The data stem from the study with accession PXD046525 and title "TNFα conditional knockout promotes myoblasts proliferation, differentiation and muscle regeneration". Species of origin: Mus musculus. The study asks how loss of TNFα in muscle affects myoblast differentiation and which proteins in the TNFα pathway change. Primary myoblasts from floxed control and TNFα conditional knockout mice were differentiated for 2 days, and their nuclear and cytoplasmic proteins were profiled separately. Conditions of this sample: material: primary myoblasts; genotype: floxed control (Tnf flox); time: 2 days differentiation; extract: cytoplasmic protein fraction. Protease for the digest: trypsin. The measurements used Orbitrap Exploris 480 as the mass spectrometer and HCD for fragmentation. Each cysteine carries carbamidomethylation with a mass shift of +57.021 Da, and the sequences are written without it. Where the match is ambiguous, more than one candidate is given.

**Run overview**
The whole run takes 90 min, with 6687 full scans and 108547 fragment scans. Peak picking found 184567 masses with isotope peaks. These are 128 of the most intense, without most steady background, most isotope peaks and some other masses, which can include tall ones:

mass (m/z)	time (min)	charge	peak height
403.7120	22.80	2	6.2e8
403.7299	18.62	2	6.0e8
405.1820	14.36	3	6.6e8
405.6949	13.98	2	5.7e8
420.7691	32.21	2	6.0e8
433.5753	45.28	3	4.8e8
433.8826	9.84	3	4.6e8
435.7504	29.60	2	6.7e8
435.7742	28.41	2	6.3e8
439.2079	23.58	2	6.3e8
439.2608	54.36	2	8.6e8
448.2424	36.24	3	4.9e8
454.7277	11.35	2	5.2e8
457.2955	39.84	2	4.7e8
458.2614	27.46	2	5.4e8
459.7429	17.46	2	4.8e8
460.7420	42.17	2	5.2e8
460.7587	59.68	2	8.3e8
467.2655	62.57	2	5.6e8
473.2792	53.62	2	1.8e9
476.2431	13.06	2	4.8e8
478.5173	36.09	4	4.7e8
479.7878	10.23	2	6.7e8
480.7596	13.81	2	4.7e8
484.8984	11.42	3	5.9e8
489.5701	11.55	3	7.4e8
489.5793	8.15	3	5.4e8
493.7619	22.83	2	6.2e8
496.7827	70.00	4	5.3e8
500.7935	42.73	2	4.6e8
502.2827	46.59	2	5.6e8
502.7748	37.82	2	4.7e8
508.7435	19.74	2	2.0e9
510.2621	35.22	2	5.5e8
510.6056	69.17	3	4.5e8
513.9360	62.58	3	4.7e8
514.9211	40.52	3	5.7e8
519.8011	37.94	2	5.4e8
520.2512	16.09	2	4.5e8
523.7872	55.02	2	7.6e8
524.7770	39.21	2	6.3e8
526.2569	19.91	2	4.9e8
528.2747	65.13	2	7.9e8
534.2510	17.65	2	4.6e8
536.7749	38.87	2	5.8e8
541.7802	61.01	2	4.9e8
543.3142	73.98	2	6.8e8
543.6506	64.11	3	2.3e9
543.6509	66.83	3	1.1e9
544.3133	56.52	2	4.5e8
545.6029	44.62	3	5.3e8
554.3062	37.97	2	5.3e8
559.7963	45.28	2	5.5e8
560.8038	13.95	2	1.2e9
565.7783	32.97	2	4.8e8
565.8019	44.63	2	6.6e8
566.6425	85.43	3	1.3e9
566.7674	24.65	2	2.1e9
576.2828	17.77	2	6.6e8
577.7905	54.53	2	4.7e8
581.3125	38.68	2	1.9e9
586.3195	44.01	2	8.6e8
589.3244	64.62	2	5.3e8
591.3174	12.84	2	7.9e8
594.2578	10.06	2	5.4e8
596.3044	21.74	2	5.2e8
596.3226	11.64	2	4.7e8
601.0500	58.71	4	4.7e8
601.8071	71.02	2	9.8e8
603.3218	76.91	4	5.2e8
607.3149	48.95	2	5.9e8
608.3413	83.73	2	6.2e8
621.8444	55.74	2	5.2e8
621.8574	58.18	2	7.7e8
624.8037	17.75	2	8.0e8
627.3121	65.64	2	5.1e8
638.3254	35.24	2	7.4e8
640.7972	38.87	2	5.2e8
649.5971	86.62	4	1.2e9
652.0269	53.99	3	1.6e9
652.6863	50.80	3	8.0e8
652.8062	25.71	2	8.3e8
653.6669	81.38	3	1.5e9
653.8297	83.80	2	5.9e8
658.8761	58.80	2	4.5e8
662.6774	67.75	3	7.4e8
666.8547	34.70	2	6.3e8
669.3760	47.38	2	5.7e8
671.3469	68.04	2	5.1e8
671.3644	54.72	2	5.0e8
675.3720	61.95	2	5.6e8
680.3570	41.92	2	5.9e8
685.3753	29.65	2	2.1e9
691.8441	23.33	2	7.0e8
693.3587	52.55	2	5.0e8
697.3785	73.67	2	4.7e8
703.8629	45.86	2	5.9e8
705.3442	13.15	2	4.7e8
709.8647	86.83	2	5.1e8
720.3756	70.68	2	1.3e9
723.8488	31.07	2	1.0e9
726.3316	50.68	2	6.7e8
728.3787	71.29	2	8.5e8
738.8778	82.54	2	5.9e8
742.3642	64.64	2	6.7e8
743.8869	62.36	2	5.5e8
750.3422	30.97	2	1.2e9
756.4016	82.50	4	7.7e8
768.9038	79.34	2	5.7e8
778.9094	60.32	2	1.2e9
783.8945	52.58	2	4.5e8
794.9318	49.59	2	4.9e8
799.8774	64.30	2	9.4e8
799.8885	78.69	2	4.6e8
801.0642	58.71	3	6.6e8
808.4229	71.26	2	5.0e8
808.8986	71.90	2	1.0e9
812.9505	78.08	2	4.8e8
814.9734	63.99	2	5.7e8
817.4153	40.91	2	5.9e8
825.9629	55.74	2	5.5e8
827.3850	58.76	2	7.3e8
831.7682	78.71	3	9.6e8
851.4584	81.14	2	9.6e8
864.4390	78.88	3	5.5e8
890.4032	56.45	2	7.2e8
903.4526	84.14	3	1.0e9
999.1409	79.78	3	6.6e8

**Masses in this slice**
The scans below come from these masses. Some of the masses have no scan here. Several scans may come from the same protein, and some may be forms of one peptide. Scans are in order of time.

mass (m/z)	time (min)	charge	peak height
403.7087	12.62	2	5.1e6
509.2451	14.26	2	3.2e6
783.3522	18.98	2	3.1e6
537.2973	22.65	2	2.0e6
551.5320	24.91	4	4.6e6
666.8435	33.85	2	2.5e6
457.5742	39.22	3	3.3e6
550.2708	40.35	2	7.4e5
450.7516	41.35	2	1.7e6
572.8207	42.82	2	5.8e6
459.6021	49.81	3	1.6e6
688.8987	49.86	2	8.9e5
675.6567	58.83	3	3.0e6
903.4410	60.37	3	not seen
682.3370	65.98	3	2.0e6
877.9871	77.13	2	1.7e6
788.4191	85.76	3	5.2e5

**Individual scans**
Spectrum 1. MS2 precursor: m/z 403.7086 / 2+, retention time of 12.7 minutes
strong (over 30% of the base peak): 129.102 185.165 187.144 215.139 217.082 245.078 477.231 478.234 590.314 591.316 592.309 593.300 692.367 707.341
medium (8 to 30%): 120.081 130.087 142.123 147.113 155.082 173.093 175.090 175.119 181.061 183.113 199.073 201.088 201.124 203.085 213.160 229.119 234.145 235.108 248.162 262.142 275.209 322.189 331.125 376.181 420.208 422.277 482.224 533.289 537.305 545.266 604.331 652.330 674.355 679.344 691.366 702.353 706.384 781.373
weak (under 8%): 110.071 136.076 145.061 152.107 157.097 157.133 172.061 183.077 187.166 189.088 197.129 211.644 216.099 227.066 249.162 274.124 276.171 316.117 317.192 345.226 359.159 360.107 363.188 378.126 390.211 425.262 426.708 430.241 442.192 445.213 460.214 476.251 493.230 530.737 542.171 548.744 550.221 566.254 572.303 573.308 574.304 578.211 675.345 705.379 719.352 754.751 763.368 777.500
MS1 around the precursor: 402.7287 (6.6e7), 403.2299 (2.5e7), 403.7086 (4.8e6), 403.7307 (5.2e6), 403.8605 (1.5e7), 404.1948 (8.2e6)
Peak assignments: 147.113: y1+ +K, 262.142: y2+ +D, 363.188: y3+ +T, 420.208: y4+ +G, 533.289: y5+ +I, 604.331: y6+ +A, 203.085: b2+ +MA, 274.124: b3+ +A, 545.266: b6+ +IGT, 129.102: y1-H2O+, 130.087: y1-NH3+, 175.090: a2+
Rank 1: MAAIGTDK, toss-up; or MAALGTDK, toss-up
The I/L forms fit the peaks equally well.
Protein: Transcription factor 12 (Tcf12, Q61286) (or a close relative)

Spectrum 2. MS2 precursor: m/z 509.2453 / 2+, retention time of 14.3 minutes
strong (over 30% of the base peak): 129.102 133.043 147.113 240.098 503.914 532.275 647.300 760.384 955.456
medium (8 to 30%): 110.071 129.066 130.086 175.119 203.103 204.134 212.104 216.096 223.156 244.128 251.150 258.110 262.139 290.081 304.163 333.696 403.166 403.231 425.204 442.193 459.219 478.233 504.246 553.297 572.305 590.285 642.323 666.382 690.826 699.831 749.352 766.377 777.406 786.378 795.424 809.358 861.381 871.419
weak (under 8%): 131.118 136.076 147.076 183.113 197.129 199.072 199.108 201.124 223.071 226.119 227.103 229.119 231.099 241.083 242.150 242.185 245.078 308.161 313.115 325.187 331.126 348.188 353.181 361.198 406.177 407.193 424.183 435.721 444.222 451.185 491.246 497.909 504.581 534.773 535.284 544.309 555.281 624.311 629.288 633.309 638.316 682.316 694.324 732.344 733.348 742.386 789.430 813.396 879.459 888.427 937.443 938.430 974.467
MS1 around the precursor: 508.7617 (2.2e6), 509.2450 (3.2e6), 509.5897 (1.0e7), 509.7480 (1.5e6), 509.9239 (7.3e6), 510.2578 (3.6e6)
Peak assignments: 175.119: y1+ +R, 304.163: y2+ +E, 403.231: y3+ +V, 532.275: y4+ +E, 647.300: y5+ +D, 760.384: y6+ +L, 258.110: b2+ +EQ, 629.288: y5-H2O+, 871.419: y7-NH3+, 435.721: y7-H2O++, 240.098: b2-H2O+, 241.083: b2-NH3+, 353.181: b3-H2O+
Rank 1: EQLDEVER, near certain
Protein: Intersectin-1 (Itsn1, Q9Z0R4)

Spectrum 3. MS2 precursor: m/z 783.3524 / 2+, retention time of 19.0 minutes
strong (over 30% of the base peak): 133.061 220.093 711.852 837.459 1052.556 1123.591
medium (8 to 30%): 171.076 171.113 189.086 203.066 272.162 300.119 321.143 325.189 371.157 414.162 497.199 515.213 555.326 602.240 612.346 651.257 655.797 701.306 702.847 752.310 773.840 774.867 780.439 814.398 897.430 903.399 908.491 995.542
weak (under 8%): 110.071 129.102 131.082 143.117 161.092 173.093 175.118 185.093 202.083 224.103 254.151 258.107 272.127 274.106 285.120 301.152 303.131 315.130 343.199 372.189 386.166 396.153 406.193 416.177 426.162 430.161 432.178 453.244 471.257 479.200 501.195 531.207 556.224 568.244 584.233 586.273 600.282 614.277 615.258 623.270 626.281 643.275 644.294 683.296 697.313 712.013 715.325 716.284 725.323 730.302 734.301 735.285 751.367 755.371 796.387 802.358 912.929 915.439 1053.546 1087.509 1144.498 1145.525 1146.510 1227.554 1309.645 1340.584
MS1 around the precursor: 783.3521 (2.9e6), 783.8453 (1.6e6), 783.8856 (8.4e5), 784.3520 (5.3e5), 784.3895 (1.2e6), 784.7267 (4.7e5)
Peak assignments: 133.061: y1+ +N, 220.093: y2+ +S, 321.143: y3+ +T, 479.200: y5+ +GT, 651.257: y7+ +GD, 752.310: y8+ +T, 171.113: b2+ +VA, 272.162: b3+ +T, 343.199: b4+ +A, 471.257: b5+ +Q, 586.273: b6+ +D, 701.306: b7+ +D, 814.398: b8+ +I, 915.439: b9+ +T, 1087.509: b11+ +GD, 1144.498: b12+ +G, 202.083: y2-H2O+, 203.066: y2-NH3+, 303.131: y3-H2O+, 734.301: y8-H2O+, 735.285: y8-NH3+, 254.151: b3-H2O+, 325.189: b4-H2O+, 453.244: b5-H2O+, 683.296: b7-H2O+, 796.387: b8-H2O+, 897.430: b9-H2O+, 1227.554: b13-H2O+, 143.117: a2+, 274.106: int. TGD, 301.152: int. TAQ, 315.130: int. AQD, 372.189: int. ATAQ, 416.177: int. TAQD
Rank 1: VATAQDDITGDGTTSN, near certain
Protein: T-complex protein 1 subunit zeta (Cct6a, P80317)

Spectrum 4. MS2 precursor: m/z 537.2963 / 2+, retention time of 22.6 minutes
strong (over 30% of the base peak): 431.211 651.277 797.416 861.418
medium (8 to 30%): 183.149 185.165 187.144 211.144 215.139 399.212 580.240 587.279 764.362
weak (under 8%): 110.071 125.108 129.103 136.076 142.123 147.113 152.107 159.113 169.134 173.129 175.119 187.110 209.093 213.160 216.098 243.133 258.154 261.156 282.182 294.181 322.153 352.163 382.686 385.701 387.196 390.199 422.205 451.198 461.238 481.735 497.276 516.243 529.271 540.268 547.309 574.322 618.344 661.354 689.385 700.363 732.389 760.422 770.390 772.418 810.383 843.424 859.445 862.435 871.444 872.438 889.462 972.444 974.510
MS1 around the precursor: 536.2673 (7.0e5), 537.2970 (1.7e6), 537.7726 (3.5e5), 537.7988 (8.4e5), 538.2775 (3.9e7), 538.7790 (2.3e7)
Peak assignments: 147.113: y1+ +K, 261.156: y2+ +N, 390.199: y3+ +E, 461.238: y4+ +A, 574.322: y5+ +I, 661.354: y6+ +S, 732.389: y7+ +A, 974.510: y9+ +LE, 213.160: b2+ +VL, 129.103: y1-H2O+, 843.424: y8-H2O+, 185.165: a2+
Rank 1: VLEASIAENK, near certain
Protein: Ubiquitin carboxyl-terminal hydrolase 25 (Usp25, P57080)
Another precursor seems to contribute: SVEAAAELSAK (2+, m/z 538.29): 187.110: b2+, 547.309: y5+, 618.344: y6+, 689.385: y7+, 760.422: y8+, 889.462: y9+

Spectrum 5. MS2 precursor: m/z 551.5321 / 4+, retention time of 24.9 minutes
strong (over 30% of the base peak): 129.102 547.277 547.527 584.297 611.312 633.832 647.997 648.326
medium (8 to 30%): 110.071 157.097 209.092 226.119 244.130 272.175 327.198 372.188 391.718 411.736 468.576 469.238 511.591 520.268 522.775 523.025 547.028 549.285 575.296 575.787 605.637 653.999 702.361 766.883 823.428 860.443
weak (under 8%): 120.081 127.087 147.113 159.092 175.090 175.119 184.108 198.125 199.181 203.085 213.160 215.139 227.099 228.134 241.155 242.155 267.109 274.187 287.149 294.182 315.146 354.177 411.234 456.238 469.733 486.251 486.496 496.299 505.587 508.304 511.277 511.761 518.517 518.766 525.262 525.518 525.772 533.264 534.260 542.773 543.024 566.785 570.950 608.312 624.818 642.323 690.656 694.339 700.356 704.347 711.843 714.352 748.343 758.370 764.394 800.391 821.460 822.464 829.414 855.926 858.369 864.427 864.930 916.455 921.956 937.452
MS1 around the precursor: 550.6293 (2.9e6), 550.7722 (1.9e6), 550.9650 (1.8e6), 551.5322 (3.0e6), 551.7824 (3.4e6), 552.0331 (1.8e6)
Peak assignments: 175.119: y1+ +R, 272.175: y2+ +P, 327.198: y5++ +QPR, 391.718: y6++ +E, 456.238: y7++ +E, 520.268: y8++ +Q, 584.297: y9++ +Q, 633.832: y10++ +V, 702.361: y11++ +H, 468.576: y11+++, 766.883: y12++ +E, 511.591: y12+++, 823.428: y13++ +L, 549.285: y13+++, 611.312: y14+++ +W, 653.999: y15+++ +Q, 522.775: y16++++ +K, 244.130: b2+ +DK, 372.188: b3+ +Q, 800.391: b6+ +WLE, 937.452: b7+ +H, 518.766: b8++ +V, 508.304: y4-NH3+, 575.296: y9-H2O++, 575.787: y9-NH3++, 758.370: y12-NH3++, 226.119: b2-H2O+, 354.177: b3-H2O+, 547.028: prec-H2O++++, 547.277: prec-NH3++++, 228.134: int. VQ, 267.109: int. EH, 287.149: int. QW-CO, 315.146: int. QW, 110.071: Imm-H, 159.092: Imm-W, 523.025: y16++++ isotope, 547.527: prec-NH3++++ isotope
Rank 1: DKQWLEHVQQEEQPRPR, near certain
Protein: Intersectin-1 (Itsn1, Q9Z0R4)

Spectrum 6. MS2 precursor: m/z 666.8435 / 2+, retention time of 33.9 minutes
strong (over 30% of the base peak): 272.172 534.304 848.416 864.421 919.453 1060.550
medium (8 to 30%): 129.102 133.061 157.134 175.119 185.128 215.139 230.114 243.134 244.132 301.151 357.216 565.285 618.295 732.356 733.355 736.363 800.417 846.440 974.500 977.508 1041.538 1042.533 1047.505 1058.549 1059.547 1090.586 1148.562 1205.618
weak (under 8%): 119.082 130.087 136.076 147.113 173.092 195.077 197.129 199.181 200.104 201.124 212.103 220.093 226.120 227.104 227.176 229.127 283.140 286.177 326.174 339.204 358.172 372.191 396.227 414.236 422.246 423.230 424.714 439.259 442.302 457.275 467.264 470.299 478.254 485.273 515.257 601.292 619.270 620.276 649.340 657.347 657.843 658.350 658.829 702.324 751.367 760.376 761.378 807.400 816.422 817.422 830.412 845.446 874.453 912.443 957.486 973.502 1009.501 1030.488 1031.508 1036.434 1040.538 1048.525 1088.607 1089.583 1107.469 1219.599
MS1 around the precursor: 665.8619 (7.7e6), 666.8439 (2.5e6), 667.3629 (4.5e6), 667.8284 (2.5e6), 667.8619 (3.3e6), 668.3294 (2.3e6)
Peak assignments: 147.113: y1+ +K, 478.254: y4+ +TTE, 565.285: y5+ +S, 751.367: y6+ +W, 848.416: y7+ +P, 424.714: y7++, 919.453: y8+ +A, 1047.505: y9+ +Q, 1148.562: y10+ +T, 1219.599: y11+ +A, 185.128: b2+ +LA, 286.177: b3+ +T, 414.236: b4+ +Q, 485.273: b5+ +A, 129.102: y1-H2O+, 130.087: y1-NH3+, 733.355: y6-H2O+, 830.412: y7-H2O+, 1030.488: y9-NH3+, 515.257: y9-H2O++, 601.292: y11-H2O++, 396.227: b4-H2O+, 467.264: b5-H2O+, 157.134: a2+, 457.275: a5+, 657.843: prec-H2O++, 283.140: int. ATQ-H2O, 301.151: int. ATQ, 372.191: int. ATQA, 658.350: prec-H2O++ isotope
Rank 1: LATQAPWSTTEK, near certain
Protein: Intersectin-1 (Itsn1, Q9Z0R4)
Another precursor seems to contribute: KDILGASDPYVR (2+, m/z 667.36): 175.119: y1+, 357.216: b3+, 470.299: b4+, 534.304: y4+, 736.363: y6+, 800.417: b8+, 807.400: y7+, 864.421: y8+, 977.508: y9+, 1090.586: y10+, 1205.618: y11+

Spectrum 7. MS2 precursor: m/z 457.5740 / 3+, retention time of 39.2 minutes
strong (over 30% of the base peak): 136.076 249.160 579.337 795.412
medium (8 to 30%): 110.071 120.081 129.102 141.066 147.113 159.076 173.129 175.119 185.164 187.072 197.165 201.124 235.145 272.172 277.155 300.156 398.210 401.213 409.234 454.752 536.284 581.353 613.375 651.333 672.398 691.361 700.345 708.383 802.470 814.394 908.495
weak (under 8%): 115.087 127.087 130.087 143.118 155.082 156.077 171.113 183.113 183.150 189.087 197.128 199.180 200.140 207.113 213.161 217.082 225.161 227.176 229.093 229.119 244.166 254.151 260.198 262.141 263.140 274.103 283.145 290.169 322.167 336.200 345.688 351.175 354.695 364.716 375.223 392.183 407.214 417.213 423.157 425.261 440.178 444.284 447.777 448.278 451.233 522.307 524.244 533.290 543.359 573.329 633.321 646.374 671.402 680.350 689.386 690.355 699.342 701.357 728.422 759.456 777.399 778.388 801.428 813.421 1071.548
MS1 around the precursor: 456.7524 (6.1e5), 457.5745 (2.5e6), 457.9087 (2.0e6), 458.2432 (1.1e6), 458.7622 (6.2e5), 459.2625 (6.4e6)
Peak assignments: 175.119: y1+ +R, 272.172: y2+ +P, 409.234: y3+ +H, 579.337: y5+ +GL, 290.169: y5++, 708.383: y6+ +E, 354.695: y6++, 795.412: y7+ +S, 398.210: y7++, 908.495: y8+ +I, 454.752: y8++, 536.284: y9++ +Y, 187.072: b2+ +AD, 300.156: b3+ +L, 345.688: y6-H2O++, 777.399: y7-H2O+, 778.388: y7-NH3+, 159.076: a2+, 143.118: int. GL-CO, 171.113: int. GL, 173.129: int. IS-CO, 183.113: int. IS-H2O, 189.087: int. SE-CO, 201.124: int. IS, 217.082: int. SE, 229.119: int. DL, 249.160: int. LY-CO, 274.103: int. SEG, 277.155: int. LY, 392.183: int. DLY, 110.071: Imm-H, 136.076: Imm-Y
Rank 1: ADLYISEGLHPR, near certain
Protein: T-complex protein 1 subunit zeta (Cct6a, P80317) (or a close relative)

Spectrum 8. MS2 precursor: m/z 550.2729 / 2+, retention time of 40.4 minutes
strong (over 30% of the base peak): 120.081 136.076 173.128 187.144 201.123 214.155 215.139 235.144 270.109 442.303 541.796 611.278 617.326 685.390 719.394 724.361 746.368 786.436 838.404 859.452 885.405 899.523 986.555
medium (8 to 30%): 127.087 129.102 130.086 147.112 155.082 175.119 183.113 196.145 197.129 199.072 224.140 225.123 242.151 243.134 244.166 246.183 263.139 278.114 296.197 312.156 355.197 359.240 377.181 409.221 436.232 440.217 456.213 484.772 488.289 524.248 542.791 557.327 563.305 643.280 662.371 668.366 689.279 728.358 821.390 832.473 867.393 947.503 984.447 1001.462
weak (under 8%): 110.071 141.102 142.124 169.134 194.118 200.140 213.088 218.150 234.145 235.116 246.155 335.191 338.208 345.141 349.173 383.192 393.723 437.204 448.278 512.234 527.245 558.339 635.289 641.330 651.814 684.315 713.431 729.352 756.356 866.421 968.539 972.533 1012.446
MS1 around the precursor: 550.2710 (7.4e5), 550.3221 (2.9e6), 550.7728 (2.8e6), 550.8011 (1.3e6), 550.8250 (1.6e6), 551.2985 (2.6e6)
Peak assignments: 147.112: y1+ +K, 349.173: y3+ +SD, 512.234: y4+ +Y, 643.280: y5+ +M, 756.356: y6+ +L, 885.405: y7+ +E, 215.139: b2+ +TI, 838.404: b7+, 129.102: y1-H2O+, 130.086: y1-NH3+, 867.393: y7-H2O+, 197.129: b2-H2O+, 187.144: a2+, 136.076: Imm-Y
Rank 1: TIELMYSDK, near certain
Protein: Ubiquitin carboxyl-terminal hydrolase 25 (Usp25, P57080)
Another precursor seems to contribute: LSLTQDPVVK (2+, m/z 550.32): 201.123: b2+, 246.183: y2+, 442.303: y4+, 557.327: y5+, 685.390: y6+, 786.436: y7+, 899.523: y8+, 986.555: y9+

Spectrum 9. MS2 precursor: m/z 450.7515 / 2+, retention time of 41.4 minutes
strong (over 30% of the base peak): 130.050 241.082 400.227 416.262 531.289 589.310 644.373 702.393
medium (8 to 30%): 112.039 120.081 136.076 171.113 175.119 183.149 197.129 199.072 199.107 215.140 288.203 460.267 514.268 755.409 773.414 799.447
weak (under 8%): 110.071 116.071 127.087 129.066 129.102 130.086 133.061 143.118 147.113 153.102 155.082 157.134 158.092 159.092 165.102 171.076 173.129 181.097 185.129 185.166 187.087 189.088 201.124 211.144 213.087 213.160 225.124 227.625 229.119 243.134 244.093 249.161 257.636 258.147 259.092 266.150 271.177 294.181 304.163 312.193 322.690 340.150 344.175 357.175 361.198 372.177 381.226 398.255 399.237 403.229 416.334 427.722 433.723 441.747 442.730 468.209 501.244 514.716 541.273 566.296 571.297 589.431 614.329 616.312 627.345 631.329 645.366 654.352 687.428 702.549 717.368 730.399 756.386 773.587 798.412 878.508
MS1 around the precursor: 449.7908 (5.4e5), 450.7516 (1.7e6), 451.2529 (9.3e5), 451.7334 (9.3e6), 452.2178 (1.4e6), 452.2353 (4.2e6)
Peak assignments: 175.119: y1+ +R, 361.198: y2+ +W, 460.267: y3+ +V, 589.310: y4+ +E, 702.393: y5+ +I, 799.447: y6+ +P, 400.227: y6++, 199.107: b2+ +TP, 312.193: b3+ +I, 158.092: y1-NH3+, 344.175: y2-NH3+, 571.297: y4-H2O+, 181.097: b2-H2O+, 294.181: b3-H2O+, 171.113: a2+, 441.747: prec-H2O++, 159.092: Imm-W
Rank 1: TPIEVWR, near certain
Protein: Ubiquitin carboxyl-terminal hydrolase 25 (Usp25, P57080)

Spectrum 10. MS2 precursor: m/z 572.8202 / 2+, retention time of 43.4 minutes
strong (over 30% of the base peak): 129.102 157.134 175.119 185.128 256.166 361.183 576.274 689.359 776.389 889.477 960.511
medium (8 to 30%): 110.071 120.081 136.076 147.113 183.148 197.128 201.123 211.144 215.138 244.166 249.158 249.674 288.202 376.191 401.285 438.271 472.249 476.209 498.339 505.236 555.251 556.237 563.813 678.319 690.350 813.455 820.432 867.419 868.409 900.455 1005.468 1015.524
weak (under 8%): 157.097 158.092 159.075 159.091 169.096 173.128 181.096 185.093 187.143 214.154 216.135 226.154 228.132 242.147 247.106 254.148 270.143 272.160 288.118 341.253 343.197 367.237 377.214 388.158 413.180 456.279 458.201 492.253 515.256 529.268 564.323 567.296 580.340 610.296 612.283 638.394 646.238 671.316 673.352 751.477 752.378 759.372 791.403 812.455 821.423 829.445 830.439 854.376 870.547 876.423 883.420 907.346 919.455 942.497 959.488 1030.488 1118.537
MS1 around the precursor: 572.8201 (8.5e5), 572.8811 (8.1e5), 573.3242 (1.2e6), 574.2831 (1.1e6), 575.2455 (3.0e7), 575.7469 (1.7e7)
Peak assignments: 175.119: y1+ +R, 376.191: y3+ +SN, 505.236: y4+ +E, 576.274: y5+ +A, 689.359: y6+ +L, 776.389: y7+ +S, 889.477: y8+ +L, 960.511: y9+ +A, 185.128: b2+ +AI, 256.166: b3+ +A, 456.279: b5+ +LS, 158.092: y1-NH3+, 942.497: y9-H2O+, 472.249: y9-NH3++, 438.271: b5-H2O+, 157.134: a2+, 563.813: prec-H2O++, 173.128: int. LS-CO, 201.123: int. LS, 254.148: int. ALS-H2O, 272.160: int. ALS, 288.118: int. AES
Rank 1: AIALSLAESNR, near certain
Protein: Ubiquitin carboxyl-terminal hydrolase 25 (Usp25, P57080)

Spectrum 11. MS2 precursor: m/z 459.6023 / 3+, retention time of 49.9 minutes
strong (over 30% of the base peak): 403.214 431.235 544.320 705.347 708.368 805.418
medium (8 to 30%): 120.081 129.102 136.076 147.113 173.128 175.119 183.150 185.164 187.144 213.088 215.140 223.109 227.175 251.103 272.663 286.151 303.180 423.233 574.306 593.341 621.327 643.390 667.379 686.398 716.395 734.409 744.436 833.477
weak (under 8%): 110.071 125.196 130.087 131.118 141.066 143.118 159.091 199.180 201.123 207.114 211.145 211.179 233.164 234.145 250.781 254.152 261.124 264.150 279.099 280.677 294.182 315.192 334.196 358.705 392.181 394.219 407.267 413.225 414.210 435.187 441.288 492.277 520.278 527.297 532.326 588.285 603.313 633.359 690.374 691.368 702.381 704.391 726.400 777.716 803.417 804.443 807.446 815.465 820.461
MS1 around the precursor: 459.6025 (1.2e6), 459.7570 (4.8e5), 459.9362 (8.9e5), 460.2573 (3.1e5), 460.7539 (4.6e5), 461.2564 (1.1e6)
Peak assignments: 175.119: y1+ +R, 303.180: y2+ +Q, 431.235: y3+ +Q, 544.320: y4+ +L, 272.663: y4++, 643.390: y5+ +V, 744.436: y6+ +T, 520.278: b4+, 633.359: b5+ +L, 734.409: b6+ +T, 833.477: b7+ +V, 286.151: y2-NH3+, 413.225: y3-H2O+, 414.210: y3-NH3+, 527.297: y4-NH3+, 264.150: y4-NH3++, 716.395: b6-H2O+, 358.705: b6-H2O++, 815.465: b7-H2O+, 392.181: int. DYL, 136.076: Imm-Y
Rank 1: LKDYLTVLQQR, near certain
Protein: Ubiquitin carboxyl-terminal hydrolase 25 (Usp25, P57080)

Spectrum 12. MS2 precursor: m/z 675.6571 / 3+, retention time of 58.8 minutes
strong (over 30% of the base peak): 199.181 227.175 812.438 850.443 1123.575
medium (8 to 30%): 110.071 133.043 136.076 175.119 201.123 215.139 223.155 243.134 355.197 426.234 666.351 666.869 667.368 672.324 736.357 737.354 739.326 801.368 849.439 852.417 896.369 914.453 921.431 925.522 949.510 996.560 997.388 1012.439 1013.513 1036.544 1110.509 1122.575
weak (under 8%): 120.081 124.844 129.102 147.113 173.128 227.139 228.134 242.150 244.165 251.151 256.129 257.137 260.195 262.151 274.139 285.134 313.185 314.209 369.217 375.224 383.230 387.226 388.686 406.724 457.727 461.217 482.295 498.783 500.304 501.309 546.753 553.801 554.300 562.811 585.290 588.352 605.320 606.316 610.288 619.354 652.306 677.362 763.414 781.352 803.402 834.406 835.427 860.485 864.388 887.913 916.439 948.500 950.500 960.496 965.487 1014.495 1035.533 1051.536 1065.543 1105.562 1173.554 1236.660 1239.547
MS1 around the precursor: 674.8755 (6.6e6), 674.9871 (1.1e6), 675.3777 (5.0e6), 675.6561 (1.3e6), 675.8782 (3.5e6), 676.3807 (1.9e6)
Peak assignments: 175.119: y1+ +R, 585.290: y4+ +CLH, 672.324: y5+ +S, 801.368: y6+ +E, 914.453: y7+ +L, 457.727: y7++, 1013.513: y8+ +V, 1173.554: y9+ +C, 887.913: y14++, 251.151: b2+ +HI, 610.288: b5+ +TEE, 739.326: b6+ +E, 852.417: b7+ +L, 1012.439: b8+ +C, 834.406: b7-H2O+, 223.155: a2+, 110.071: Imm-H, 133.043: Imm-C(cam)
Rank 1: HITEEELCVLESCLHR, near certain
Protein: Ubiquitin carboxyl-terminal hydrolase 25 (Usp25, P57080)
Another precursor seems to contribute: IISSVIMTEDIK (2+, m/z 674.88): 147.113: y1+, 227.175: b2+, 260.195: y2+, 314.209: b3+, 375.224: y3+, 736.357: y6+, 849.439: y7+, 1122.575: y10+

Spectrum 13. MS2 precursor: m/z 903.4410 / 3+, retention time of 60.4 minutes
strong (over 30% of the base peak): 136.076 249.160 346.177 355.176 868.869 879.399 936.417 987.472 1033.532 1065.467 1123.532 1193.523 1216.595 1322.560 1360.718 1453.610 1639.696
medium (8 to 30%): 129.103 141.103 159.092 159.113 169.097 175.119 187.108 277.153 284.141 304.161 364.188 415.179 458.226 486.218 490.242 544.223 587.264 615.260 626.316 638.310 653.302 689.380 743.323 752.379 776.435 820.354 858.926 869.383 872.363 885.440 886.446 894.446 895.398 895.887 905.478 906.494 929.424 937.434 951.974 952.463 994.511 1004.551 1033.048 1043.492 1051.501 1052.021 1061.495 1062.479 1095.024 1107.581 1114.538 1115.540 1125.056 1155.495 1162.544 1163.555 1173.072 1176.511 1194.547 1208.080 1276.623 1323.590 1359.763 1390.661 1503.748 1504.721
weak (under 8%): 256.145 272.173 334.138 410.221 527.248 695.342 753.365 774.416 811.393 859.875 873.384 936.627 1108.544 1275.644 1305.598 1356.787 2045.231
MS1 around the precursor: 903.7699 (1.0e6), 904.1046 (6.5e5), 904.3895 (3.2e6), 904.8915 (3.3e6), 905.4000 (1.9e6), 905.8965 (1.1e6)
Peak assignments: 175.119: y1+ +R, 774.416: y6+, 1061.495: y9+ +GDD, 1162.544: y10+ +T, 638.310: y11++ +L, 1390.661: y12+ +D, 1503.748: y13+ +I, 752.379: y13++, 858.926: y15++ +NV, 894.446: y16++ +A, 951.974: y17++ +D, 987.472: y18++ +A, 1051.501: y19++ +Q, 1095.024: y20++ +S, 1123.532: y21++ +G, 1173.072: y22++ +V, 1216.595: y23++ +S, 811.393: y23+++, 277.153: b2+ +YI, 364.188: b3+ +S, 1043.492: y9-H2O+, 885.440: y16-H2O++, 1114.538: y21-H2O++, 1208.080: y23-NH3++, 346.177: b3-H2O+, 1194.547: b23-H2O++, 249.160: a2+, 136.076: Imm-Y, 1163.555: y10+ isotope
Rank 1: YISVGSQADANVIDLTGDDKDDLQR, near certain
Protein: Ubiquitin carboxyl-terminal hydrolase 25 (Usp25, P57080)
Another precursor seems to contribute: APWMEQEGPEYWER (2+, m/z 904.39): 169.097: b2+, 304.161: y2+, 355.176: b3+, 486.218: b4+, 490.242: y3+, 615.260: b5+, 743.323: b6+, 872.363: b7+, 879.399: y6+, 1065.467: y8+, 1193.523: y9+, 1453.610: y11+, 1639.696: y12+

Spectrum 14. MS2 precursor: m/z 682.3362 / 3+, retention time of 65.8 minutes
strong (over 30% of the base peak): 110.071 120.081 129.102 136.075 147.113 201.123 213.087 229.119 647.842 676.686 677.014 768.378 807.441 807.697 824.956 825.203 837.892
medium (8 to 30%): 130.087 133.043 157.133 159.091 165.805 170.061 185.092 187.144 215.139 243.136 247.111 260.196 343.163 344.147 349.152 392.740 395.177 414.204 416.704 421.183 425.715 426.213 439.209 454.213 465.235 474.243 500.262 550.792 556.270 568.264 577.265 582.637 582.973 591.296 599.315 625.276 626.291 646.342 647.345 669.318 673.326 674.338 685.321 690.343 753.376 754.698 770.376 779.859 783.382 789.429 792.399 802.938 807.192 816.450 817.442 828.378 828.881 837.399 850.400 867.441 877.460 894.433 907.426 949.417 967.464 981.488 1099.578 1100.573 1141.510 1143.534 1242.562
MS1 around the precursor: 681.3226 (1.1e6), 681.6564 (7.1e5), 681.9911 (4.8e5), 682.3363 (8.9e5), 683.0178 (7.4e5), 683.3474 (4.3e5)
Peak assignments: 147.113: y1+ +K, 568.264: y4+ +EYE, 768.378: y6+ +SL, 867.441: y7+ +V, 981.488: y8+ +N, 1141.510: y9+ +C, 1242.562: y10+ +T, 229.119: b2+ +VE, 343.163: b3+ +N, 414.204: b4+ +A, 577.265: b5+ +Y, 690.343: b6+ +I, 129.102: y1-H2O+, 130.087: y1-NH3+, 425.715: y7-NH3++, 669.318: y11-H2O++, 673.326: b6-NH3+, 201.123: a2+, 349.152: int. NAY, 133.043: Imm-C(cam), 136.075: Imm-Y
Rank 1: VENAYILTCNVSLEYEK, near certain
Protein: T-complex protein 1 subunit zeta (Cct6a, P80317)

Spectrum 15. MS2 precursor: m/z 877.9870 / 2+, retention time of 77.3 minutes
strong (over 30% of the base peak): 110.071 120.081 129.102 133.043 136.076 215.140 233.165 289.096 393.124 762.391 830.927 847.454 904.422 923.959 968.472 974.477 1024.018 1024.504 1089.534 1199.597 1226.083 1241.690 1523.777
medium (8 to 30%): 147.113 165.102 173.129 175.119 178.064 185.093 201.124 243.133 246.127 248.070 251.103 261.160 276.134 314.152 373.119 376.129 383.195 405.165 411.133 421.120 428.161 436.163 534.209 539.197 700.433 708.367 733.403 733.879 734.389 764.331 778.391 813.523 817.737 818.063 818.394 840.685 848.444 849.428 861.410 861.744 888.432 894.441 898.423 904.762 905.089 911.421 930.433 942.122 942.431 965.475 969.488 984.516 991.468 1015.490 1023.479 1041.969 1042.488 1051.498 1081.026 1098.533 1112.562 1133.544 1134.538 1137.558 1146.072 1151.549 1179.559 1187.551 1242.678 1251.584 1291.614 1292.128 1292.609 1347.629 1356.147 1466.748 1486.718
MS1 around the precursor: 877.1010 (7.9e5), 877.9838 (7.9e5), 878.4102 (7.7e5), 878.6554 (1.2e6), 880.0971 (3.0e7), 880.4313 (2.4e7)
Peak assignments: 147.113: y1+ +K, 700.433: y6+, 813.523: y7+ +I, 1241.690: y11+, 243.133: b2+ +EI, 129.102: y1-H2O+, 383.195: b4-H2O+, 215.140: a2+
Rank 1: EITGINDAQILQQALK, very likely
Protein: Ubiquitin carboxyl-terminal hydrolase 25 (Usp25, P57080)
Another precursor seems to contribute: YSCQFIEMCLMVTADHGPAVSGAHNTIICAR (4+, m/z 878.15): 175.119: y1+, 251.103: b2+, 411.133: b3+, 539.197: b4+, 733.403: y6+, 847.454: y7+, 1112.562: y10+, 1199.597: y11+, 1466.748: y14+, 1523.777: y15+

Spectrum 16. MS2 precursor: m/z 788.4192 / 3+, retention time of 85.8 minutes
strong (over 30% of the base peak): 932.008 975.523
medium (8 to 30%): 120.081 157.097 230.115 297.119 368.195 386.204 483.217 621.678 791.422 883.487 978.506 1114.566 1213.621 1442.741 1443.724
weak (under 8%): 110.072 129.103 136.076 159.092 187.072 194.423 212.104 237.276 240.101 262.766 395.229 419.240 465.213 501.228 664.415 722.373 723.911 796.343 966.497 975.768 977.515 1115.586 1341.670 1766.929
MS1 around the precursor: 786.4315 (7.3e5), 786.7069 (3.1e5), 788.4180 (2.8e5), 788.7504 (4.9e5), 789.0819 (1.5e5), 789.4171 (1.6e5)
Peak assignments: 419.240: y3+ +PFR, 791.422: y6+ +CVL, 977.515: y7+ +W, 1114.566: y8+ +H, 1213.621: y9+ +V, 1341.670: y10+ +Q, 1442.741: y11+ +T, 883.487: y14++ +PLI, 932.008: y15++ +P, 975.523: y16++ +S, 187.072: b2+ +EG, 501.228: b6+, 240.101: b3-H2O+, 297.119: b4-H2O+, 483.217: b6-H2O+, 230.115: a3+, 129.103: int. GV-CO, 157.097: int. GV, 395.229: int. SPPL, 110.072: Imm-H, 120.081: Imm-F, 159.092: Imm-W
Rank 1: EGAGVSPPLITQVHWCVLPFR, near certain
Protein: WD repeat-containing protein 54 (Wdr54, Q9R0D8)

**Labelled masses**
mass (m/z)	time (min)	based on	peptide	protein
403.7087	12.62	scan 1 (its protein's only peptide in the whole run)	MAAIGTDK (I or L uncertain)	Tcf12 (or a close relative) (rests on one peptide)
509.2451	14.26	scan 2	EQLDEVER	Itsn1
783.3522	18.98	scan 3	VATAQDDITGDGTTSN	Cct6a
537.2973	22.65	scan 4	VLEASIAENK	Usp25
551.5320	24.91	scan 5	DKQWLEHVQQEEQPRPR	Itsn1
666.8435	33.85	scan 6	LATQAPWSTTEK	Itsn1
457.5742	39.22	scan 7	ADLYISEGLHPR	Cct6a (or a close relative)
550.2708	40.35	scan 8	TIELMYSDK	Usp25
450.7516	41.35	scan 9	TPIEVWR	Usp25
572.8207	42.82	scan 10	AIALSLAESNR	Usp25
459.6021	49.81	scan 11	LKDYLTVLQQR	Usp25
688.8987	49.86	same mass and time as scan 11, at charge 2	LKDYLTVLQQR	Usp25
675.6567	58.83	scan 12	HITEEELCVLESCLHR	Usp25
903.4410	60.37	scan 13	YISVGSQADANVIDLTGDDKDDLQR	Usp25
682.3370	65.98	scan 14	VENAYILTCNVSLEYEK	Cct6a
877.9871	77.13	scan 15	EITGINDAQILQQALK	Usp25
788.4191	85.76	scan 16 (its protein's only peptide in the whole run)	EGAGVSPPLITQVHWCVLPFR	Wdr54 (rests on one peptide)

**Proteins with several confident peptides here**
- Scans 2, 5 and 6: 3 peptides of Intersectin-1 (Itsn1, Q9Z0R4). These scans cover residues 583-590, 656-672 and 716-727 of its 1714 residues.
- Scans 3, 7 and 14: 3 peptides of T-complex protein 1 subunit zeta (Cct6a, P80317). These scans cover residues 80-95, 106-117 and 225-241 of its 531 residues. 1 of the peptides could also come from a close relative.
- Scans 4, 8, 9, 10, 11, 12, 13 and 15: 8 peptides of Ubiquitin carboxyl-terminal hydrolase 25 (Usp25, P57080). These scans cover residues 26-41, 80-115, 132-141, 147-153, 422-432, 540-555 and 577-585 of its 1055 residues.